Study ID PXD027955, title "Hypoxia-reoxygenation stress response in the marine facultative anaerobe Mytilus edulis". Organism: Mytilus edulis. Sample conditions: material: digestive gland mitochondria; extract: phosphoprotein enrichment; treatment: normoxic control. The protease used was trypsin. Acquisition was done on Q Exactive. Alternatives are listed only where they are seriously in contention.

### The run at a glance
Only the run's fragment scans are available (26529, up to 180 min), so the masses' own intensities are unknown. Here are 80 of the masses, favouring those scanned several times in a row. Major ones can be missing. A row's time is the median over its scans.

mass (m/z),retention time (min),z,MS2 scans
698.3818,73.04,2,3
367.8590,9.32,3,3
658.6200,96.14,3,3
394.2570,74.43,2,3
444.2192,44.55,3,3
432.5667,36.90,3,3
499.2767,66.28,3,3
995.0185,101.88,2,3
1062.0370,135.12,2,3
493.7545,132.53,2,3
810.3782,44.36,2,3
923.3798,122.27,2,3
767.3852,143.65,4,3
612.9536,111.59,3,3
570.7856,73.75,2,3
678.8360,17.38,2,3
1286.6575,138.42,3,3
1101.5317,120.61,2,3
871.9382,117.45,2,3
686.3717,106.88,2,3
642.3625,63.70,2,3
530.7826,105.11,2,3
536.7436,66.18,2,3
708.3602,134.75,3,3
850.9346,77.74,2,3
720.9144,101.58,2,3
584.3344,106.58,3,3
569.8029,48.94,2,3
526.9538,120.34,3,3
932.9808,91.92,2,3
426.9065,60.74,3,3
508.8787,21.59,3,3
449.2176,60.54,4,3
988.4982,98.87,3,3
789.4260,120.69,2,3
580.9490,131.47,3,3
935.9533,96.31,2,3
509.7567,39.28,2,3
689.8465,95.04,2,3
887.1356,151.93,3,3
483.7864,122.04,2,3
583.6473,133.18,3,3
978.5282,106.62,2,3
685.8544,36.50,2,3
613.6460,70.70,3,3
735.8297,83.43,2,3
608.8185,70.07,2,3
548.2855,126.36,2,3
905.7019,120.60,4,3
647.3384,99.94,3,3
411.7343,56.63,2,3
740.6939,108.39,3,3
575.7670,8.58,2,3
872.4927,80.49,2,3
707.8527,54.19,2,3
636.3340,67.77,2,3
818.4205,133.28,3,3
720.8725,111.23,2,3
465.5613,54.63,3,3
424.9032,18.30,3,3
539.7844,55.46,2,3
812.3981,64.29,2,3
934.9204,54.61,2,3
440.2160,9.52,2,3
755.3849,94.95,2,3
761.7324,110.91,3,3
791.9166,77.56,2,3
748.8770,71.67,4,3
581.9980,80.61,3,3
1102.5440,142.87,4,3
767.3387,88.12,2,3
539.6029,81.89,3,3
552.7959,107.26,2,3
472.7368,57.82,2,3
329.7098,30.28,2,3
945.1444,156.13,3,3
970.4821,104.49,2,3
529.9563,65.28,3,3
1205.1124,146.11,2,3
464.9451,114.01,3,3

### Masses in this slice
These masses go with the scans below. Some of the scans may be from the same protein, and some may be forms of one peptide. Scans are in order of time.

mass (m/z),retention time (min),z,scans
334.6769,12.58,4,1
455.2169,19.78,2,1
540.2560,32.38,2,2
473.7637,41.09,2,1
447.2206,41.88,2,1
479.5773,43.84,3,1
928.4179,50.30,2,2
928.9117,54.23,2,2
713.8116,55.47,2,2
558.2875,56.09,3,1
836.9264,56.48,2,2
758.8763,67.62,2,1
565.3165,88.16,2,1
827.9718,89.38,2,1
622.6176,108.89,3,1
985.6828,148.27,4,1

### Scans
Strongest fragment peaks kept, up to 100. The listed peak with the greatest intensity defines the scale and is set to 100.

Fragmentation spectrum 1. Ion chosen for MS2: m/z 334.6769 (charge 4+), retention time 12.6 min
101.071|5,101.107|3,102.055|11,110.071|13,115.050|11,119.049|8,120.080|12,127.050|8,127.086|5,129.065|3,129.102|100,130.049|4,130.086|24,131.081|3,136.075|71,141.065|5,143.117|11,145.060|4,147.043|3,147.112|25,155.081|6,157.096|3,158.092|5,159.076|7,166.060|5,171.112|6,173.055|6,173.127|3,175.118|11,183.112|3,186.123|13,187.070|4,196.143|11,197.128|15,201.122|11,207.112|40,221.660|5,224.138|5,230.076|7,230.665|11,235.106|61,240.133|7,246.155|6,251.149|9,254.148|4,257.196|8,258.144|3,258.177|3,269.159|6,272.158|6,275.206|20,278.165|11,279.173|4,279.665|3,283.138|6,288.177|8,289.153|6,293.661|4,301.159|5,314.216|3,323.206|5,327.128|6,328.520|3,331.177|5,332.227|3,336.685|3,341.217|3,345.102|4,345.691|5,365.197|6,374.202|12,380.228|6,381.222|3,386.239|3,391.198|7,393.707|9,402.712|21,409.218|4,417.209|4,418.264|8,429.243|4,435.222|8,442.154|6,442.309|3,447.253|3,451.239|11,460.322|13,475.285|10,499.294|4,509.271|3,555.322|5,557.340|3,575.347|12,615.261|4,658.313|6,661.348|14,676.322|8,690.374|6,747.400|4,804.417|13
Interpretation: YAVTPGGDDGKKK
Conf.: 0.99
Protein: Sodium/potassium-transporting ATPase subunit alpha (MEDL_12632, A0A8S3QQF6)
Marked peaks:
m/z 129.102: y1-H2O
m/z 136.075: Imm-Y
m/z 235.106: b2
m/z 207.112: a2
m/z 147.112: y1
m/z 130.086: y1-NH3
m/z 402.712: y8 2+
m/z 275.206: y2
m/z 186.123: int GK
m/z 460.322: y4
m/z 804.417: y8
m/z 374.202: y7 2+
m/z 575.347: y5
m/z 143.117: int AV-CO
m/z 230.665: y4 2+
m/z 451.239: y9 2+
m/z 115.050: int GG
m/z 201.122: int VT
m/z 393.707: y8-H2O 2+
m/z 257.196: y2-H2O
m/z 288.177: y5 2+
m/z 435.222: b4
m/z 230.076: int GGD
m/z 155.081: int PG
m/z 171.112: int AV
m/z 272.158: int AVT
m/z 690.374: y6
m/z 442.154: int PGGDD
m/z 173.055: int GD
m/z 365.197: y7-H2O 2+
m/z 327.128: int PGGD
m/z 345.691: y6 2+
m/z 301.159: y9 3+
m/z 127.086: int PG-CO
m/z 417.209: b4-H2O
m/z 254.148: int AVT-H2O
m/z 747.400: y7
m/z 279.173: y5-H2O 2+
m/z 345.102: int GGDD
m/z 145.060: int GD-CO
m/z 429.243: int DGKK
m/z 336.685: y6-H2O 2+
m/z 173.127: int VT-CO
m/z 101.107: Imm-K
m/z 258.177: y2-NH3
m/z 314.216: int GKK
m/z 279.665: y5-NH3 2+
m/z 557.340: y5-H2O
m/z 442.309: y4-H2O
m/z 183.112: int VT-H2O

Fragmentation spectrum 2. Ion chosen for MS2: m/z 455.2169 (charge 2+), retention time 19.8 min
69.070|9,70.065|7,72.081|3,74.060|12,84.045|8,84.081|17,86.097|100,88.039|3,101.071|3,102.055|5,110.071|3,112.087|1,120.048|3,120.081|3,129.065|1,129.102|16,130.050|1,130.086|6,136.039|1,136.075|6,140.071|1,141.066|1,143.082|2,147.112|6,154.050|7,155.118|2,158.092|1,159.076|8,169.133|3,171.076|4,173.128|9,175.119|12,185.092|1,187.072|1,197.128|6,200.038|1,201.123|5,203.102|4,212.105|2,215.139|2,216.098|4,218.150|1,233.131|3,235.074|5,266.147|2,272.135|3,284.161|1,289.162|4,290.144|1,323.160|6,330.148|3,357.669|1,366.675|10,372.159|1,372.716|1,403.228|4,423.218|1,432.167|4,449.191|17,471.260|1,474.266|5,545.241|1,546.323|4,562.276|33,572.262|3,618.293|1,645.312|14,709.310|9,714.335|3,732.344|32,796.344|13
Interpretation: ISM(+15.99)LC(+57.02)NR
Conf.: 0.99
Protein: Sodium/potassium-transporting ATPase subunit alpha (MEDL_12632, A0A8S3QQF6)
Marked peaks:
m/z 86.097: Imm-L/I
m/z 562.276: y4
m/z 732.344: y6-CH4SO
m/z 449.191: y3
m/z 645.312: y5-CH4SO
m/z 796.344: y6
m/z 175.119: y1
m/z 173.128: a2
m/z 709.310: y5
m/z 201.123: b2
m/z 235.074: int SM(+15.99)
m/z 289.162: y2
m/z 432.167: y3-NH3
m/z 272.135: y2-NH3
m/z 330.148: b3-H2O
m/z 423.218: prec-CH4SO 2+
m/z 112.087: Imm-R-NH3
m/z 284.161: b3-CH4SO
m/z 158.092: y1-NH3

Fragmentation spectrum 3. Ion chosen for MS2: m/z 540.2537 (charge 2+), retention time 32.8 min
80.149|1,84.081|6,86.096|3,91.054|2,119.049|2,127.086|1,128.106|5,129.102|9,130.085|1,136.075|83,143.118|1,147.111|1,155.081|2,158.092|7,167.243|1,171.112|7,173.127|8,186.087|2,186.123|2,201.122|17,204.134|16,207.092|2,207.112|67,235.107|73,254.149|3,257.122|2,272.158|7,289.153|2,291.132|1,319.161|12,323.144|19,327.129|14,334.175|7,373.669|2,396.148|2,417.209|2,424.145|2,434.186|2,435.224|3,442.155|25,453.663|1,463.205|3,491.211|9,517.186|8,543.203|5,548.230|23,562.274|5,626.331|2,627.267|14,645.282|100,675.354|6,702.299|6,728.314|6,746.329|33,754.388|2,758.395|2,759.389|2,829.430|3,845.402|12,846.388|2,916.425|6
Against scan 1, this peptide measures about 256.19 Da lighter. Recurring here: that scan's b2, b4 and y1. Moved by the same mass: scan 1's y4 to 204.134 (y2 here), y5 to 319.161 (y3 here), y6 to 434.186 (y4 here), y7 to 491.211 (y5 here), y8 to 548.230 (y6 here).
Interpretation: YAVTPGGDDGK
Conf.: 0.99
Protein: Sodium/potassium-transporting ATPase subunit alpha (MEDL_12632, A0A8S3QQF6)
Marked peaks:
m/z 645.282: y7
m/z 136.075: Imm-Y
m/z 235.107: b2
m/z 207.112: a2
m/z 746.329: y8
m/z 442.155: int PGGDD
m/z 548.230: y6
m/z 323.144: y7 2+
m/z 201.122: int VT
m/z 204.134: y2
m/z 627.267: y7-H2O
m/z 327.129: int PGGD
m/z 319.161: y3
m/z 845.402: y9
m/z 129.102: y1-H2O
m/z 491.211: y5
m/z 173.127: int VT-CO
m/z 334.175: b3
m/z 171.112: int AV
m/z 272.158: int AVT
m/z 916.425: y10
m/z 84.081: Imm-K-NH3
m/z 728.314: y8-H2O
m/z 435.224: b4
m/z 254.149: int AVT-H2O
m/z 373.669: y8 2+
m/z 186.123: y2-H2O
m/z 155.081: int PG
m/z 434.186: y4
m/z 417.209: b4-H2O
m/z 130.085: y1-NH3
m/z 147.111: y1
m/z 127.086: int PG-CO
m/z 143.118: int AV-CO

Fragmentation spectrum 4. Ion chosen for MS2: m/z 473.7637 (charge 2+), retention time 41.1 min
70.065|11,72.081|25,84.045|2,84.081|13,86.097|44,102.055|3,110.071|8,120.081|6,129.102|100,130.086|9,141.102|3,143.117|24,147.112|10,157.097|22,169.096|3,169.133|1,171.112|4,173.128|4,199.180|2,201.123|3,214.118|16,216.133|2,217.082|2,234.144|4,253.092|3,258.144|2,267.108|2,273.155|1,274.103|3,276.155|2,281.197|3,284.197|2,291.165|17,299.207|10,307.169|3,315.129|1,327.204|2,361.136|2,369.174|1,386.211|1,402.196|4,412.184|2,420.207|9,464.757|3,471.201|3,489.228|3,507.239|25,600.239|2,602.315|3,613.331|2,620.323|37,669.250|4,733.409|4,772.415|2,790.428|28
Interpretation: GVGIISEGSK
Conf.: 0.99
Protein: Sodium/potassium-transporting ATPase subunit alpha (MEDL_12632, A0A8S3QQF6)
Marked peaks:
m/z 129.102: a2
m/z 86.097: Imm-L/I
m/z 620.323: y6
m/z 790.428: y8
m/z 507.239: y5
m/z 72.081: Imm-V
m/z 143.117: int GI-CO
m/z 157.097: b2
m/z 291.165: y3
m/z 214.118: b3
m/z 84.081: Imm-K-NH3
m/z 147.112: y1
m/z 299.207: a4
m/z 130.086: y1-NH3
m/z 420.207: y4
m/z 234.144: y2
m/z 173.128: int IS-CO
m/z 402.196: y4-H2O
m/z 733.409: y7
m/z 171.112: int GI
m/z 464.757: prec-H2O 2+
m/z 102.055: Imm-E
m/z 489.228: y5-H2O
m/z 602.315: y6-H2O
m/z 274.103: int SEG
m/z 201.123: int IS
m/z 772.415: y8-H2O
m/z 84.045: Imm-E-H2O
m/z 217.082: int SE
m/z 216.133: y2-H2O
m/z 284.197: int GII
m/z 327.204: b4
m/z 361.136: int SEGS
m/z 273.155: y3-H2O

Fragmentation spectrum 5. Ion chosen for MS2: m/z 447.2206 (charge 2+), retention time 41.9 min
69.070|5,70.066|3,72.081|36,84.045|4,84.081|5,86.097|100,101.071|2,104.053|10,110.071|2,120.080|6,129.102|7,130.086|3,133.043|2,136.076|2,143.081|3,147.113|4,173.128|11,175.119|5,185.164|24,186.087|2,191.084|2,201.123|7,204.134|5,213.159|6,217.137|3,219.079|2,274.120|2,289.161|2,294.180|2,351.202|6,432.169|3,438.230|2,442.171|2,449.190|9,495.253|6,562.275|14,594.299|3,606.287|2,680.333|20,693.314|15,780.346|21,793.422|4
Relative to scan 2, the neutral mass is about 15.99 Da lighter. Shared peaks include that scan's b2, y1, y2, y3 and y4. Moved by the same mass: that scan's y5 to 693.314, y6 to 780.346.
Interpretation: ISMLC(+57.02)NR
Conf.: 0.99
Protein: Sodium/potassium-transporting ATPase subunit alpha (MEDL_12632, A0A8S3QQF6)
Marked peaks:
m/z 86.097: Imm-L/I
m/z 780.346: y6
m/z 693.314: y5
m/z 562.275: y4
m/z 173.128: a2
m/z 104.053: Imm-M
m/z 449.190: y3
m/z 201.123: b2
m/z 175.119: y1
m/z 432.169: y3-NH3
m/z 274.120: int LC(+57.02)
m/z 191.084: int SM-CO
m/z 289.161: y2
m/z 219.079: int SM
m/z 133.043: Imm-C(cam)
Further peaks fit a co-eluting peptide: VLGQGSFGK (2+), giving y1 147.113, y2 204.134, b2 213.159, y3 351.202, y4 438.230, y5 495.253, y7 680.333, y8 793.422

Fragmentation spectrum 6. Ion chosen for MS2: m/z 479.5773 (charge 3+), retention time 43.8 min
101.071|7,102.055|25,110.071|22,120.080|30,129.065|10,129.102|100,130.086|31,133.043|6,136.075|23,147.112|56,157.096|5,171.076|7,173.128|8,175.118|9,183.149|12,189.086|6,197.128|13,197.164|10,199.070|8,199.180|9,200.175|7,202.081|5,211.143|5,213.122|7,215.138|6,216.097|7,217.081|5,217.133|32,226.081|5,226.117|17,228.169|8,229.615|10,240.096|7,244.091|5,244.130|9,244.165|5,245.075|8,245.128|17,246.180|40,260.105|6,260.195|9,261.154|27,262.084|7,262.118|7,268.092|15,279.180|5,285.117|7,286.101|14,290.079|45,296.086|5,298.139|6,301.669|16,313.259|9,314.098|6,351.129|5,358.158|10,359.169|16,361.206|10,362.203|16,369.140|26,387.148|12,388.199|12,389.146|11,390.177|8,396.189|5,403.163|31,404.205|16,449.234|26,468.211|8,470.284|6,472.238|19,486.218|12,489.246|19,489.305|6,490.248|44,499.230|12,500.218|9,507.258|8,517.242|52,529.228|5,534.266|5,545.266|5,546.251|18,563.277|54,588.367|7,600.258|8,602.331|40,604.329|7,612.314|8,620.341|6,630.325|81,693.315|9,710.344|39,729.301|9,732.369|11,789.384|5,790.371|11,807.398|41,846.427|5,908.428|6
Interpretation: KVC(+57.02)EIPFNSTNK
Conf.: 0.99
Protein: Sodium/potassium-transporting ATPase subunit alpha (MEDL_12632, A0A8S3QQF6)
Marked peaks:
m/z 129.102: y1-H2O
m/z 630.325: b5
m/z 147.112: y1
m/z 563.277: y5
m/z 517.242: b4
m/z 807.398: y7
m/z 602.331: a5
m/z 710.344: y6
m/z 403.163: int C(+57.02)EI
m/z 130.086: y1-NH3
m/z 120.080: Imm-F
m/z 261.154: y2
m/z 449.234: y4
m/z 102.055: Imm-E
m/z 489.246: a4
m/z 546.251: y5-NH3
m/z 404.205: y7 2+
m/z 359.169: int PFN
m/z 362.203: y3
m/z 499.230: b4-H2O
m/z 388.199: b3
m/z 389.146: int VC(+57.02)E
m/z 790.371: y7-NH3
m/z 244.130: y2-NH3
m/z 500.218: b4-NH3
m/z 693.315: y6-NH3
m/z 228.169: b2
m/z 612.314: b5-H2O
m/z 200.175: a2
m/z 133.043: Imm-C(cam)
m/z 211.143: b2-NH3
m/z 789.384: y7-H2O
m/z 545.266: y5-H2O

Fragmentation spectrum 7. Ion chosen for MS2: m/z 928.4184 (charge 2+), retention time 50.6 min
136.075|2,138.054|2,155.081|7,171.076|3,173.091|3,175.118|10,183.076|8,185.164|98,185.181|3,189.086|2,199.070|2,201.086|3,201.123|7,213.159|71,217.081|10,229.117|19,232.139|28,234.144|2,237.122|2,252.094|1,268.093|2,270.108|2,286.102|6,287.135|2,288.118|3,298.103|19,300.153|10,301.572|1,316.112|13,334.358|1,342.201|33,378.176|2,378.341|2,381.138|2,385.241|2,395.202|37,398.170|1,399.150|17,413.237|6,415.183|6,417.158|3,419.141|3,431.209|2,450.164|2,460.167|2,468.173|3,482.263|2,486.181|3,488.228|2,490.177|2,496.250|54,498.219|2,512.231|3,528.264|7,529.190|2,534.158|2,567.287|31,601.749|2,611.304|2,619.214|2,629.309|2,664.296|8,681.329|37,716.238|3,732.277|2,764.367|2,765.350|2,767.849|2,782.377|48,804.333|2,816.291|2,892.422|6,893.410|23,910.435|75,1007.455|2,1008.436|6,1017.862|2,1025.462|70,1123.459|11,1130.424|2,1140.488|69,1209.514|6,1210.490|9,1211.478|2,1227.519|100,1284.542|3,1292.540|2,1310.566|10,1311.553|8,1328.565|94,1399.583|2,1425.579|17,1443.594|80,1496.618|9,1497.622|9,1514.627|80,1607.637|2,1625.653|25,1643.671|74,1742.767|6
Interpretation: IVEADTSDDQTNATYGR
Conf.: 0.99
Protein: Sodium/potassium-transporting ATPase subunit alpha (MEDL_12632, A0A8S3QQF6)
Marked peaks:
m/z 1227.519: y11
m/z 185.164: a2
m/z 1328.565: y12
m/z 1514.627: y14
m/z 1443.594: y13
m/z 910.435: y8
m/z 1643.671: y15
m/z 213.159: b2
m/z 1025.462: y9
m/z 1140.488: y10
m/z 496.250: y4
m/z 782.377: y7
m/z 395.202: y3
m/z 681.329: y6
m/z 342.201: b3
m/z 567.287: y5
m/z 232.139: y2
m/z 1625.653: y15-H2O
m/z 893.410: y8-NH3
m/z 229.117: int VE
m/z 298.103: int EAD-H2O
m/z 1425.579: y13-H2O
m/z 316.112: int EAD
m/z 1123.459: y10-NH3
m/z 217.081: int DT
m/z 1310.566: y12-H2O
m/z 300.153: int VEA
m/z 175.118: y1
m/z 1210.490: y11-NH3
m/z 1497.622: y14-H2O 13C
m/z 1496.618: y14-H2O
m/z 664.296: y6-NH3
m/z 183.076: int EA-H2O
m/z 528.264: b5
m/z 201.123: int VE-CO
m/z 155.081: int AT-H2O
m/z 892.422: y8-H2O
m/z 1008.436: y9-NH3
m/z 415.183: int VEAD
m/z 413.237: b4
m/z 1209.514: y11-H2O
m/z 173.091: int AT
m/z 288.118: int ADT
m/z 171.076: int TS-H2O
m/z 201.086: int EA
m/z 417.158: int EADT
m/z 419.141: int DTSD
m/z 629.309: b6
m/z 189.086: int TS
m/z 378.176: y3-NH3
m/z 764.367: y7-H2O
m/z 270.108: int ADT-H2O
m/z 136.075: Imm-Y
m/z 765.350: y7-NH3
m/z 1007.455: y9-H2O
m/z 199.070: int DT-H2O
m/z 611.304: b6-H2O
m/z 287.135: int TNA
m/z 385.241: a4
m/z 460.167: int DDQT

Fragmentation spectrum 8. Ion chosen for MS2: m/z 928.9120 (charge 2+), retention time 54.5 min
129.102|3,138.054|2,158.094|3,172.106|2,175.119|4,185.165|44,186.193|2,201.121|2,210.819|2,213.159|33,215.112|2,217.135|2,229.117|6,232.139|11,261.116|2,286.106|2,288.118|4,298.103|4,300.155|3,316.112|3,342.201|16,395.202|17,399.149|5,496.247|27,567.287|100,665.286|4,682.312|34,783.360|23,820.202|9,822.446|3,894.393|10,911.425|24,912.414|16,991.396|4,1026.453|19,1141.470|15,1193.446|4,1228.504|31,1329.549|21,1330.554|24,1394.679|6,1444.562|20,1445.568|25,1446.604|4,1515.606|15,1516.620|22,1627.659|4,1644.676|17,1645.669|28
Relative to scan 7, the neutral mass is about 0.99 Da heavier. Shared peaks include that scan's b2, b3, y1, y2, y3, y4 and y5. Moved by the same mass: that scan's y6 to 682.312, y7 to 783.360, y8 to 911.425, y9 to 1026.453, y10 to 1141.470.
Interpretation: IVEADTSDDQTN(+0.98)ATYGR
Conf.: 0.99
Protein: Sodium/potassium-transporting ATPase subunit alpha (MEDL_12632, A0A8S3QQF6)
Marked peaks:
m/z 567.287: y5
m/z 185.165: a2
m/z 682.312: y6
m/z 213.159: b2
m/z 1228.504: y11
m/z 496.247: y4
m/z 1445.568: y13 13C
m/z 911.425: y8
m/z 1330.554: y12 13C
m/z 783.360: y7
m/z 1516.620: y14 13C
m/z 1329.549: y12
m/z 1444.562: y13
m/z 1026.453: y9
m/z 395.202: y3
m/z 342.201: b3
m/z 1141.470: y10
m/z 1515.606: y14
m/z 232.139: y2
m/z 894.393: y8-NH3
m/z 229.117: int VE
m/z 175.119: y1
m/z 298.103: int EAD-H2O
m/z 288.118: int ADT
m/z 665.286: y12 2+
m/z 300.155: int VEA
m/z 316.112: int EAD
m/z 158.094: y1-NH3
m/z 215.112: y2-NH3
m/z 201.121: int VE-CO

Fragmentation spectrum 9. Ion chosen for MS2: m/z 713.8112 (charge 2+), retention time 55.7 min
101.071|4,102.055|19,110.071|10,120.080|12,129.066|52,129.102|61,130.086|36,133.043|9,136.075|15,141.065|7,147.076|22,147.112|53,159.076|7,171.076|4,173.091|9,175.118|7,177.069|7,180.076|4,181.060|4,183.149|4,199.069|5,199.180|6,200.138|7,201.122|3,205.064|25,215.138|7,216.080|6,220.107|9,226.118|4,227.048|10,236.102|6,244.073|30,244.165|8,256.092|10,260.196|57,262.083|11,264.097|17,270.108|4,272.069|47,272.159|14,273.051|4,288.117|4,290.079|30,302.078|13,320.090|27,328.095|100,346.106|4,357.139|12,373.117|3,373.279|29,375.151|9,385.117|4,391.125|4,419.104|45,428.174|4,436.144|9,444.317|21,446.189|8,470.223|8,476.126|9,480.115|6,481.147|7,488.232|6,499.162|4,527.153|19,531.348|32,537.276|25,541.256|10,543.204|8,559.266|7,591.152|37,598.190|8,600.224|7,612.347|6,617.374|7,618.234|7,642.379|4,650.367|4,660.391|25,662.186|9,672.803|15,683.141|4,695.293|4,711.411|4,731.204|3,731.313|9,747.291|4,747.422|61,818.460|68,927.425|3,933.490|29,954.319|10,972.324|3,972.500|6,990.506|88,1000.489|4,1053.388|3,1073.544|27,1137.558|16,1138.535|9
Interpretation: EC(+57.02)M(+15.99)GDASESALLK
Conf.: 0.99
Protein: Sodium/potassium-transporting ATPase subunit alpha (MEDL_12632, A0A8S3QQF6)
Marked peaks:
m/z 990.506: y10
m/z 818.460: y8
m/z 747.422: y7
m/z 129.102: y1-H2O
m/z 260.196: y2
m/z 147.112: y1
m/z 272.069: b2-H2O
m/z 419.104: b3-H2O
m/z 591.152: b5-H2O
m/z 130.086: y1-NH3
m/z 531.348: y5
m/z 290.079: b2
m/z 373.279: y3
m/z 933.490: y9
m/z 320.090: int M(+15.99)GD
m/z 1073.544: y11-CH4SO
m/z 660.391: y6
m/z 205.064: int M(+15.99)G
m/z 444.317: y4
m/z 102.055: a1
m/z 272.159: int SAL
m/z 262.083: a2
m/z 476.126: b4-H2O
m/z 375.151: int ASES
m/z 662.186: b6-H2O
m/z 133.043: Imm-C(cam)
m/z 177.069: int M(+15.99)G-CO
m/z 141.065: int AS-H2O
m/z 159.076: int AS
m/z 972.500: y10-H2O
m/z 288.117: int ASE
m/z 391.125: int M(+15.99)GDA
m/z 642.379: y6-H2O
m/z 270.108: int ASE-H2O
m/z 373.117: b3-CH4SO

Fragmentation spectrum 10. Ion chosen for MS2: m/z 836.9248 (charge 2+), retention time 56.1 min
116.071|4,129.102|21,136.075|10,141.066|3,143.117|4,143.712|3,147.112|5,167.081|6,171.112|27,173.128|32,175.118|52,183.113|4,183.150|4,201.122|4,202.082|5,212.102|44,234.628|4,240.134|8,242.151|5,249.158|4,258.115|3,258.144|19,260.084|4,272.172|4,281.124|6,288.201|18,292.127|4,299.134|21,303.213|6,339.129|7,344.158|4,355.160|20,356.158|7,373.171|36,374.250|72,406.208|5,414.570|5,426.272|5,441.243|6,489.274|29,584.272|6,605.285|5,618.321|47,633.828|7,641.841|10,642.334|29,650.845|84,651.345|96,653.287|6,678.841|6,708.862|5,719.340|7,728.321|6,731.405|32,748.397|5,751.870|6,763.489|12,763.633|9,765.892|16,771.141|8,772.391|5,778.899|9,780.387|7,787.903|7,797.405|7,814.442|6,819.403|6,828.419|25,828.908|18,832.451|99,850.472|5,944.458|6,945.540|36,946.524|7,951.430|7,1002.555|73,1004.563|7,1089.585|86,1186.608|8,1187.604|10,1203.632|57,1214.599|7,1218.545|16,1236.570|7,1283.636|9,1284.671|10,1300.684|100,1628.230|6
Interpretation: LGSDPNSGLTIEDAKR
Conf.: 0.99
Protein: Sodium/potassium-transporting ATPase subunit alpha (MEDL_12632, A0A8S3QQF6)
Marked peaks:
m/z 1300.684: y12
m/z 832.451: y7
m/z 651.345: y12 2+ 13C
m/z 1089.585: y10
m/z 650.845: y12 2+
m/z 1002.555: y9
m/z 374.250: y3
m/z 1203.632: y11
m/z 175.118: y1
m/z 618.321: y5
m/z 212.102: int PN
m/z 373.171: b4
m/z 945.540: y8
m/z 731.405: y6
m/z 642.334: y12-NH3 2+
m/z 489.274: y4
m/z 171.112: b2
m/z 828.419: prec-NH3 2+
m/z 299.134: int PNS
m/z 355.160: b4-H2O
m/z 258.144: b3
m/z 641.841: y12-H2O 2+
m/z 1187.604: y11-NH3 13C
m/z 240.134: b3-H2O
m/z 1186.608: y11-NH3
m/z 780.387: y15 2+
m/z 356.158: int PNSG
m/z 751.870: y14 2+
m/z 584.272: b6
m/z 728.321: b8
m/z 281.124: int PNS-H2O
m/z 303.213: y2
m/z 653.287: b7-H2O
m/z 814.442: y7-H2O
m/z 202.082: int NS
m/z 143.117: a2

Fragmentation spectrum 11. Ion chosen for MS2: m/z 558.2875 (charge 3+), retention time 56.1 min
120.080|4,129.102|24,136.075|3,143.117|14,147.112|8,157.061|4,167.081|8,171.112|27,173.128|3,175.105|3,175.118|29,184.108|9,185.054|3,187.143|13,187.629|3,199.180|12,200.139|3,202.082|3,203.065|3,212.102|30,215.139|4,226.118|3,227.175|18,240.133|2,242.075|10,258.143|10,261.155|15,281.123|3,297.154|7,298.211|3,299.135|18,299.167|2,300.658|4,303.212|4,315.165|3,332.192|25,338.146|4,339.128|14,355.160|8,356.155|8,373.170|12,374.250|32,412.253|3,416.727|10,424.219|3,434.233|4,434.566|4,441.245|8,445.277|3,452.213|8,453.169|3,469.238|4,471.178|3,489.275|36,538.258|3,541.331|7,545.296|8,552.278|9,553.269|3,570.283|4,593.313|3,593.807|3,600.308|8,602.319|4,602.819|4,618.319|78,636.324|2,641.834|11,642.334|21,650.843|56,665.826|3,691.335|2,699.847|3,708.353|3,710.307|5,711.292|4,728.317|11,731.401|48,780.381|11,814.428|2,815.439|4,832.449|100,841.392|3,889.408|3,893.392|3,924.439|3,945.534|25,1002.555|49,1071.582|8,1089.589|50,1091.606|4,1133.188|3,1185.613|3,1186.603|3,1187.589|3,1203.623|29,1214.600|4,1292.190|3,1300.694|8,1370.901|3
The same neutral mass as scan 10, at another charge and at about the same time. Recurring here: scan 10's y7, y8, y9, y10, y11, y12, y12 2+ and y15 2+.
Interpretation: LGSDPNSGLTIEDAKR
Conf.: 0.99
Protein: Sodium/potassium-transporting ATPase subunit alpha (MEDL_12632, A0A8S3QQF6)
Marked peaks:
m/z 832.449: y7
m/z 618.319: y5
m/z 650.843: y12 2+
m/z 1089.589: y10
m/z 1002.555: y9
m/z 731.401: y6
m/z 489.275: y4
m/z 374.250: y3
m/z 212.102: int PN
m/z 1203.623: y11
m/z 175.118: y1
m/z 171.112: b2
m/z 945.534: y8
m/z 642.334: y12-NH3 2+
m/z 299.135: int PNS
m/z 143.117: a2
m/z 187.143: int LT-CO
m/z 373.170: b4
m/z 641.834: y12-H2O 2+
m/z 780.381: y15 2+
m/z 728.317: b8
m/z 416.727: y7 2+
m/z 258.143: b3
m/z 184.108: int PN-CO
m/z 552.278: prec-H2O 3+
m/z 355.160: b4-H2O
m/z 356.155: int PNSG
m/z 1071.582: y10-H2O
m/z 545.296: y10 2+
m/z 600.308: y5-H2O
m/z 1300.694: y12
m/z 452.213: b5-H2O
m/z 710.307: b8-H2O
m/z 469.238: int PNSGL
m/z 570.283: int PNSGLT
m/z 711.292: b8-NH3
m/z 602.819: y11 2+ 13C
m/z 303.212: y2
m/z 602.319: y11 2+
m/z 300.658: y5-H2O 2+
m/z 215.139: int LT
m/z 1186.603: y11-NH3
m/z 281.123: int PNS-H2O
m/z 708.353: y13 2+
m/z 699.847: y13-NH3 2+
m/z 841.392: b9
m/z 202.082: int NS
m/z 315.165: int DAK
m/z 200.139: int AK
m/z 924.439: b10-H2O
m/z 185.054: int SD-H2O
m/z 593.807: y11-NH3 2+
m/z 203.065: int SD
m/z 187.629: y3 2+
m/z 1185.613: y11-H2O
m/z 593.313: y11-H2O 2+
m/z 814.428: y7-H2O
m/z 240.133: b3-H2O

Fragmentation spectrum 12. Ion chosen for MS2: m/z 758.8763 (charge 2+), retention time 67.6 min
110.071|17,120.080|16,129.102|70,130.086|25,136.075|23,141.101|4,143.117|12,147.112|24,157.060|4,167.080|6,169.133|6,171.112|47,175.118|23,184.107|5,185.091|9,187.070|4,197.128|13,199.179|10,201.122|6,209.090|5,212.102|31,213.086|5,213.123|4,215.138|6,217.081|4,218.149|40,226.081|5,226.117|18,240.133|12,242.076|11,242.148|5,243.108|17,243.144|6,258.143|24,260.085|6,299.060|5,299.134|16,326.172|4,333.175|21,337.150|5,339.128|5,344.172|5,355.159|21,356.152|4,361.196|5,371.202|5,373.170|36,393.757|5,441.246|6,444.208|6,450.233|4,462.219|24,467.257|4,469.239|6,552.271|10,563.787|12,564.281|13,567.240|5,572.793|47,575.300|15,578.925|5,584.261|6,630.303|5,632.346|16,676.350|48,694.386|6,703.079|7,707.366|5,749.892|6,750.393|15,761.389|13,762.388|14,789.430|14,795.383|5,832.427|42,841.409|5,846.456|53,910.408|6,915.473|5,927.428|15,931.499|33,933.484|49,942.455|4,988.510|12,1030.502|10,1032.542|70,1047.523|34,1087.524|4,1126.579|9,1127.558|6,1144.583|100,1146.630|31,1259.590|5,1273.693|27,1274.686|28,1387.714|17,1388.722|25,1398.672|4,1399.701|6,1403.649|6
Compared with scan 10, the neutral mass is about 156.10 Da lighter. Recurring here: that scan's b2, b3, b4 and b6. Moved by the same mass: that scan's y2 to 147.112 (y1 here), y3 to 218.149 (y2 here), y4 to 333.175 (y3 here), y5 to 462.219 (y4 here), y6 to 575.300 (y5 here).
Interpretation: LGSDPNSGLTIEDAK
Conf.: 0.99
Protein: Sodium/potassium-transporting ATPase subunit alpha (MEDL_12632, A0A8S3QQF6)
Marked peaks:
m/z 1144.583: y11
m/z 129.102: y1-H2O
m/z 846.456: y8
m/z 933.484: y9
m/z 676.350: y6
m/z 171.112: b2
m/z 572.793: y11 2+
m/z 218.149: y2
m/z 373.170: b4
m/z 1047.523: y10
m/z 212.102: int PN
m/z 130.086: y1-NH3
m/z 462.219: y4
m/z 147.112: y1
m/z 258.143: b3
m/z 333.175: y3
m/z 355.159: b4-H2O
m/z 299.134: int PNS
m/z 575.300: y5
m/z 789.430: y7
m/z 197.128: int LT-H2O
m/z 564.281: y11-NH3 2+
m/z 240.133: b3-H2O
m/z 143.117: a2
m/z 563.787: y11-H2O 2+
m/z 242.076: int GSD-H2O
m/z 1030.502: y10-NH3
m/z 185.091: int DP-CO
m/z 1126.579: y11-H2O
m/z 215.138: int LT
m/z 201.122: y2-NH3
m/z 469.239: int PNSGL
m/z 260.085: int GSD
m/z 1127.558: y11-NH3
m/z 1403.649: y14
m/z 444.208: y4-H2O
m/z 584.261: b6
m/z 915.473: y9-H2O
m/z 184.107: int PN-CO
m/z 1259.590: y12
m/z 630.303: y12 2+
m/z 567.240: b6-NH3
m/z 213.086: int DP
m/z 841.409: b9
m/z 356.152: int PNSG
m/z 187.070: int DA
m/z 942.455: b10

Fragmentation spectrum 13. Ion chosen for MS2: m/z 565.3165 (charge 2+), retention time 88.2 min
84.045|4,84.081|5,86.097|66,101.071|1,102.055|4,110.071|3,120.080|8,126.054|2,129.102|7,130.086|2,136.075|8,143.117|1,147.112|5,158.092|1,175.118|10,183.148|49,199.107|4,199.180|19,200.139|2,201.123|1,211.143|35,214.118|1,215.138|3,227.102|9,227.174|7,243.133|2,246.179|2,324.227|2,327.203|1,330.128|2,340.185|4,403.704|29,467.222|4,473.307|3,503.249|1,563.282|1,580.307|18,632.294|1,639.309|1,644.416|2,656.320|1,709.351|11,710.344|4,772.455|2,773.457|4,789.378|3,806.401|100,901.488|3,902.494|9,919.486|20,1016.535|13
Interpretation: IPLPELYER
Conf.: 0.99
Protein: Sodium/potassium-transporting ATPase subunit alpha (MEDL_12632, A0A8S3QQF6)
Marked peaks:
m/z 806.401: y6
m/z 86.097: Imm-L/I
m/z 183.148: a2
m/z 211.143: b2
m/z 403.704: y6 2+
m/z 919.486: y7
m/z 580.307: y4
m/z 1016.535: y8
m/z 709.351: y5
m/z 175.118: y1
m/z 227.102: int PE
m/z 136.075: Imm-Y
m/z 467.222: y3
m/z 199.107: int PE-CO
m/z 84.045: Imm-E-H2O
m/z 340.185: int LPE
m/z 102.055: Imm-E
m/z 215.138: int EL-CO
m/z 789.378: y6-NH3
m/z 243.133: int EL
m/z 324.227: b3
m/z 632.294: int PELYE
m/z 158.092: y1-NH3
m/z 563.282: y4-NH3
m/z 503.249: int PELY

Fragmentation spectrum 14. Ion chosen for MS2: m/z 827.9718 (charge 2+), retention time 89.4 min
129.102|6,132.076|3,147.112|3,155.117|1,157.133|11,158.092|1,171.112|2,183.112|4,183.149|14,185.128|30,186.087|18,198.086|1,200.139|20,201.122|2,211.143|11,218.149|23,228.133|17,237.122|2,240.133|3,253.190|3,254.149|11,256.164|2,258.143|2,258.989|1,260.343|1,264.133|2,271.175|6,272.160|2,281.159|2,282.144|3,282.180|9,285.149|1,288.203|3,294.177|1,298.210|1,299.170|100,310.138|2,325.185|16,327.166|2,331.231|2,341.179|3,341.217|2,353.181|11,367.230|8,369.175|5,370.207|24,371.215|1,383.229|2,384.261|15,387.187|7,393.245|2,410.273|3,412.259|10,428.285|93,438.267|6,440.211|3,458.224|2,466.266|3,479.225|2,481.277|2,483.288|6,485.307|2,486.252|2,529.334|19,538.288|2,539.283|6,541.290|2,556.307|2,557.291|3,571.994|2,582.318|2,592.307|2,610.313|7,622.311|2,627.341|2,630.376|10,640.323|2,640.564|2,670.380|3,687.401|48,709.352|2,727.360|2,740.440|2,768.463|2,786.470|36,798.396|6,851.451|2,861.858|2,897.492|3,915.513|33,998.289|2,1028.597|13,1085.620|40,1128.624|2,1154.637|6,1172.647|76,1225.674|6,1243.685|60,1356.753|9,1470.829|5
Interpretation: IANLASGLEVGTTPIAK
Conf.: 0.99
Protein: Sodium/potassium-transporting ATPase subunit alpha (MEDL_12632, A0A8S3QQF6)
Marked peaks:
m/z 299.170: b3
m/z 428.285: y4
m/z 1172.647: y12
m/z 1243.685: y13
m/z 687.401: y7
m/z 1085.620: y11
m/z 786.470: y8
m/z 915.513: y9
m/z 185.128: b2
m/z 370.207: int ANLA
m/z 218.149: y2
m/z 200.139: y2-H2O
m/z 529.334: y5
m/z 186.087: int AN
m/z 228.133: int NL
m/z 384.261: a4
m/z 183.149: int PI-CO
m/z 1028.597: y10
m/z 254.149: int LAS-H2O
m/z 211.143: int PI
m/z 157.133: a2
m/z 630.376: y6
m/z 412.259: b4
m/z 282.180: int PIA
m/z 1356.753: y14
m/z 610.313: b7-NH3
m/z 387.187: int SGLE
m/z 271.175: a3
m/z 483.288: b5
m/z 129.102: y1-H2O
m/z 1225.674: y13-H2O
m/z 1154.637: y12-H2O
m/z 1470.829: y15
m/z 410.273: y4-H2O
m/z 466.266: b5-NH3
m/z 282.144: b3-NH3
m/z 897.492: y9-H2O
m/z 670.380: y7-NH3
m/z 147.112: y1
m/z 240.133: int SGL-H2O
m/z 851.451: b9-H2O
m/z 281.159: b3-H2O
m/z 768.463: y8-H2O
m/z 258.143: int SGL
m/z 627.341: b7
m/z 272.160: int LAS
m/z 201.122: y2-NH3
m/z 740.440: b8
m/z 171.112: int GL
m/z 383.229: int TPIA
m/z 331.231: y3
m/z 158.092: int AN-CO

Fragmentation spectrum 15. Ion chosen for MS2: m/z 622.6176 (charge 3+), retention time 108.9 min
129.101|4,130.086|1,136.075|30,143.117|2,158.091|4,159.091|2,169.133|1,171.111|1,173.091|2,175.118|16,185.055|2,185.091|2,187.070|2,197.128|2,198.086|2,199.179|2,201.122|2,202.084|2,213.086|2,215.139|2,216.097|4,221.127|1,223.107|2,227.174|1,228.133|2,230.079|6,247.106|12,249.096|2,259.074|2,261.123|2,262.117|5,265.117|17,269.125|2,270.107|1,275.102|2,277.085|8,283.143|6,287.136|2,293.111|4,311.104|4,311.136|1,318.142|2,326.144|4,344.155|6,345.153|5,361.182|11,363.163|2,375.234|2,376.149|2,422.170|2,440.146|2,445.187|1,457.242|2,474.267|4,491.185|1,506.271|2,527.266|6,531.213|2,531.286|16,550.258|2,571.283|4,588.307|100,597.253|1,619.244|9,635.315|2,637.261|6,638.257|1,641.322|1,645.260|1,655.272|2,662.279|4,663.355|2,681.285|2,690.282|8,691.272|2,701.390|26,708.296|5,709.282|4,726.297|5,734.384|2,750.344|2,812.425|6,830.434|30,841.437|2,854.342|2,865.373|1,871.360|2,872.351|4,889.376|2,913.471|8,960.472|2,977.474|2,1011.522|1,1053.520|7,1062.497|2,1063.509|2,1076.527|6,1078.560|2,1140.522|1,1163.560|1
Interpretation: EYFNTAYM(+15.99)ELGGLGER
Conf.: 0.99
Protein: Sodium/potassium-transporting ATPase subunit alpha (MEDL_12632, A0A8S3QQF6)
Marked peaks:
m/z 588.307: y6
m/z 830.434: y8
m/z 136.075: Imm-Y
m/z 701.390: y7
m/z 265.117: a2
m/z 175.118: y1
m/z 531.286: y5
m/z 361.182: y3
m/z 913.471: y9-CH4SO
m/z 277.085: int M(+15.99)E
m/z 1076.527: y10-CH4SO
m/z 344.155: y3-NH3
m/z 812.425: y8-H2O
m/z 637.261: b5-H2O
m/z 283.143: int YF-CO
m/z 345.153: int FNT-H2O
m/z 262.117: int FN
m/z 726.297: b6
m/z 708.296: b6-H2O
m/z 709.282: b6-NH3
m/z 293.111: b2
m/z 311.104: int YM(+15.99)
m/z 474.267: y4
m/z 872.351: b7-NH3
m/z 216.097: int NT
m/z 158.091: y1-NH3
m/z 571.283: y6-NH3
m/z 187.070: int GE
m/z 259.074: int M(+15.99)E-H2O
m/z 977.474: y9
m/z 228.133: int LGG
m/z 143.117: int LG-CO
m/z 457.242: y4-NH3
m/z 422.170: b3-H2O
m/z 440.146: int YM(+15.99)E
m/z 287.136: y2-NH3
m/z 363.163: int FNT
m/z 198.086: int NT-H2O
m/z 871.360: b7-H2O
m/z 275.102: b2-H2O
m/z 655.272: b5
m/z 889.376: b7
m/z 173.091: int TA
m/z 311.136: int YF
m/z 1140.522: y10
m/z 171.111: int LG

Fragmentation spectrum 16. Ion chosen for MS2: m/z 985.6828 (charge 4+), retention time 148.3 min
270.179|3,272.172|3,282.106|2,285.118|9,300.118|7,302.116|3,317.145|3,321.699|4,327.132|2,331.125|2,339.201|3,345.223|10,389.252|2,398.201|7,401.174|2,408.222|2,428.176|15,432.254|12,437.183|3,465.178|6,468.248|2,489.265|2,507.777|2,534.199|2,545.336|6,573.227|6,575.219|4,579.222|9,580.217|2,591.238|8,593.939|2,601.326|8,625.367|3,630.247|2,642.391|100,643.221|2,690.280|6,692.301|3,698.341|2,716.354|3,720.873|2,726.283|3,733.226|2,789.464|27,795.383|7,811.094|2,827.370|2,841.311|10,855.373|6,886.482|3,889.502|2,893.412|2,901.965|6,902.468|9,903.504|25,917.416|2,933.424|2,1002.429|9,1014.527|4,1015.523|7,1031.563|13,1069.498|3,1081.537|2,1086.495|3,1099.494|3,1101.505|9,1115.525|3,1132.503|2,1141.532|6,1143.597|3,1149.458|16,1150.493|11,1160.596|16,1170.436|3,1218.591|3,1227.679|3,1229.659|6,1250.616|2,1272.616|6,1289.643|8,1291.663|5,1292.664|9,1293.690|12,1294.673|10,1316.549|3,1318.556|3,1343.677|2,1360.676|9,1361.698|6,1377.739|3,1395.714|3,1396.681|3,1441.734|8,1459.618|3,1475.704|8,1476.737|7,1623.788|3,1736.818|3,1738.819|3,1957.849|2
Interpretation: VLGFC(+57.02)DYFM(+15.99)PSDQYPM(+15.99)GYNFDAEEQNFPLSGLR
Conf.: 0.99
Protein: Sodium/potassium-transporting ATPase subunit alpha (MEDL_12632, A0A8S3QQF6)
Marked peaks:
m/z 642.391: y6
m/z 789.464: y7
m/z 903.504: y8
m/z 1149.458: b9
m/z 1160.596: y10
m/z 428.176: int PSDQ
m/z 1031.563: y9
m/z 432.254: y4
m/z 345.223: y3
m/z 1002.429: b8
m/z 1360.676: y12
m/z 579.222: int PM(+15.99)GYN
m/z 1289.643: y11
m/z 1475.704: y13
m/z 591.238: int PSDQY
m/z 300.118: int PSD
m/z 465.178: int YPM(+15.99)G
m/z 855.373: b7
m/z 1272.616: y11-NH3
m/z 545.336: y5
m/z 321.699: y6 2+
m/z 1014.527: y9-NH3
m/z 270.179: b3
m/z 886.482: y8-NH3
m/z 302.116: int PM(+15.99)G
m/z 726.283: int PM(+15.99)GYNF
m/z 1736.818: y15
m/z 692.301: b6
m/z 625.367: y6-NH3
m/z 827.370: a7
m/z 282.106: int PSD-H2O
m/z 507.777: y9-NH3 2+
m/z 331.125: int SDQ

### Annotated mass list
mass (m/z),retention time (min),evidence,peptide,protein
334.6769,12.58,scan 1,YAVTPGGDDGKKK,Sodium/potassium-transporting ATPase subunit alpha (A0A8S3QQF6)
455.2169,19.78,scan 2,ISM(+15.99)LC(+57.02)NR,Sodium/potassium-transporting ATPase subunit alpha (A0A8S3QQF6)
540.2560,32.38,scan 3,YAVTPGGDDGK,Sodium/potassium-transporting ATPase subunit alpha (A0A8S3QQF6)
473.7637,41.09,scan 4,GVGIISEGSK,Sodium/potassium-transporting ATPase subunit alpha (A0A8S3QQF6)
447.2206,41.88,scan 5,ISMLC(+57.02)NR,Sodium/potassium-transporting ATPase subunit alpha (A0A8S3QQF6)
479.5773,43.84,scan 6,KVC(+57.02)EIPFNSTNK,Sodium/potassium-transporting ATPase subunit alpha (A0A8S3QQF6)
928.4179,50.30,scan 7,IVEADTSDDQTNATYGR,Sodium/potassium-transporting ATPase subunit alpha (A0A8S3QQF6)
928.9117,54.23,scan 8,IVEADTSDDQTN(+0.98)ATYGR,Sodium/potassium-transporting ATPase subunit alpha (A0A8S3QQF6)
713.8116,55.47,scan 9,EC(+57.02)M(+15.99)GDASESALLK,Sodium/potassium-transporting ATPase subunit alpha (A0A8S3QQF6)
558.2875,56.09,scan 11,LGSDPNSGLTIEDAKR,Sodium/potassium-transporting ATPase subunit alpha (A0A8S3QQF6)
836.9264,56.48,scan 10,LGSDPNSGLTIEDAKR,Sodium/potassium-transporting ATPase subunit alpha (A0A8S3QQF6)
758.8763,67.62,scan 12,LGSDPNSGLTIEDAK,Sodium/potassium-transporting ATPase subunit alpha (A0A8S3QQF6)
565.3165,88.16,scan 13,IPLPELYER,Sodium/potassium-transporting ATPase subunit alpha (A0A8S3QQF6)
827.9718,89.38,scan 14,IANLASGLEVGTTPIAK,Sodium/potassium-transporting ATPase subunit alpha (A0A8S3QQF6)
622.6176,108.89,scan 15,EYFNTAYM(+15.99)ELGGLGER,Sodium/potassium-transporting ATPase subunit alpha (A0A8S3QQF6)
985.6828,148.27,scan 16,VLGFC(+57.02)DYFM(+15.99)PSDQYPM(+15.99)GYNFDAEEQNFPLSGLR,Sodium/potassium-transporting ATPase subunit alpha (A0A8S3QQF6)

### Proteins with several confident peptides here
- Scans 1, 2, 3, 4, 5, 6, 7, 8, 9, 10, 11, 12, 13, 14, 15 and 16: 13 peptides of Sodium/potassium-transporting ATPase subunit alpha (MEDL_12632, A0A8S3QQF6). These scans cover residues 20-32, 56-80, 280-296, 407-423, 434-440, 456-468, 486-497, 546-594 and 640-649 of its 1033 residues.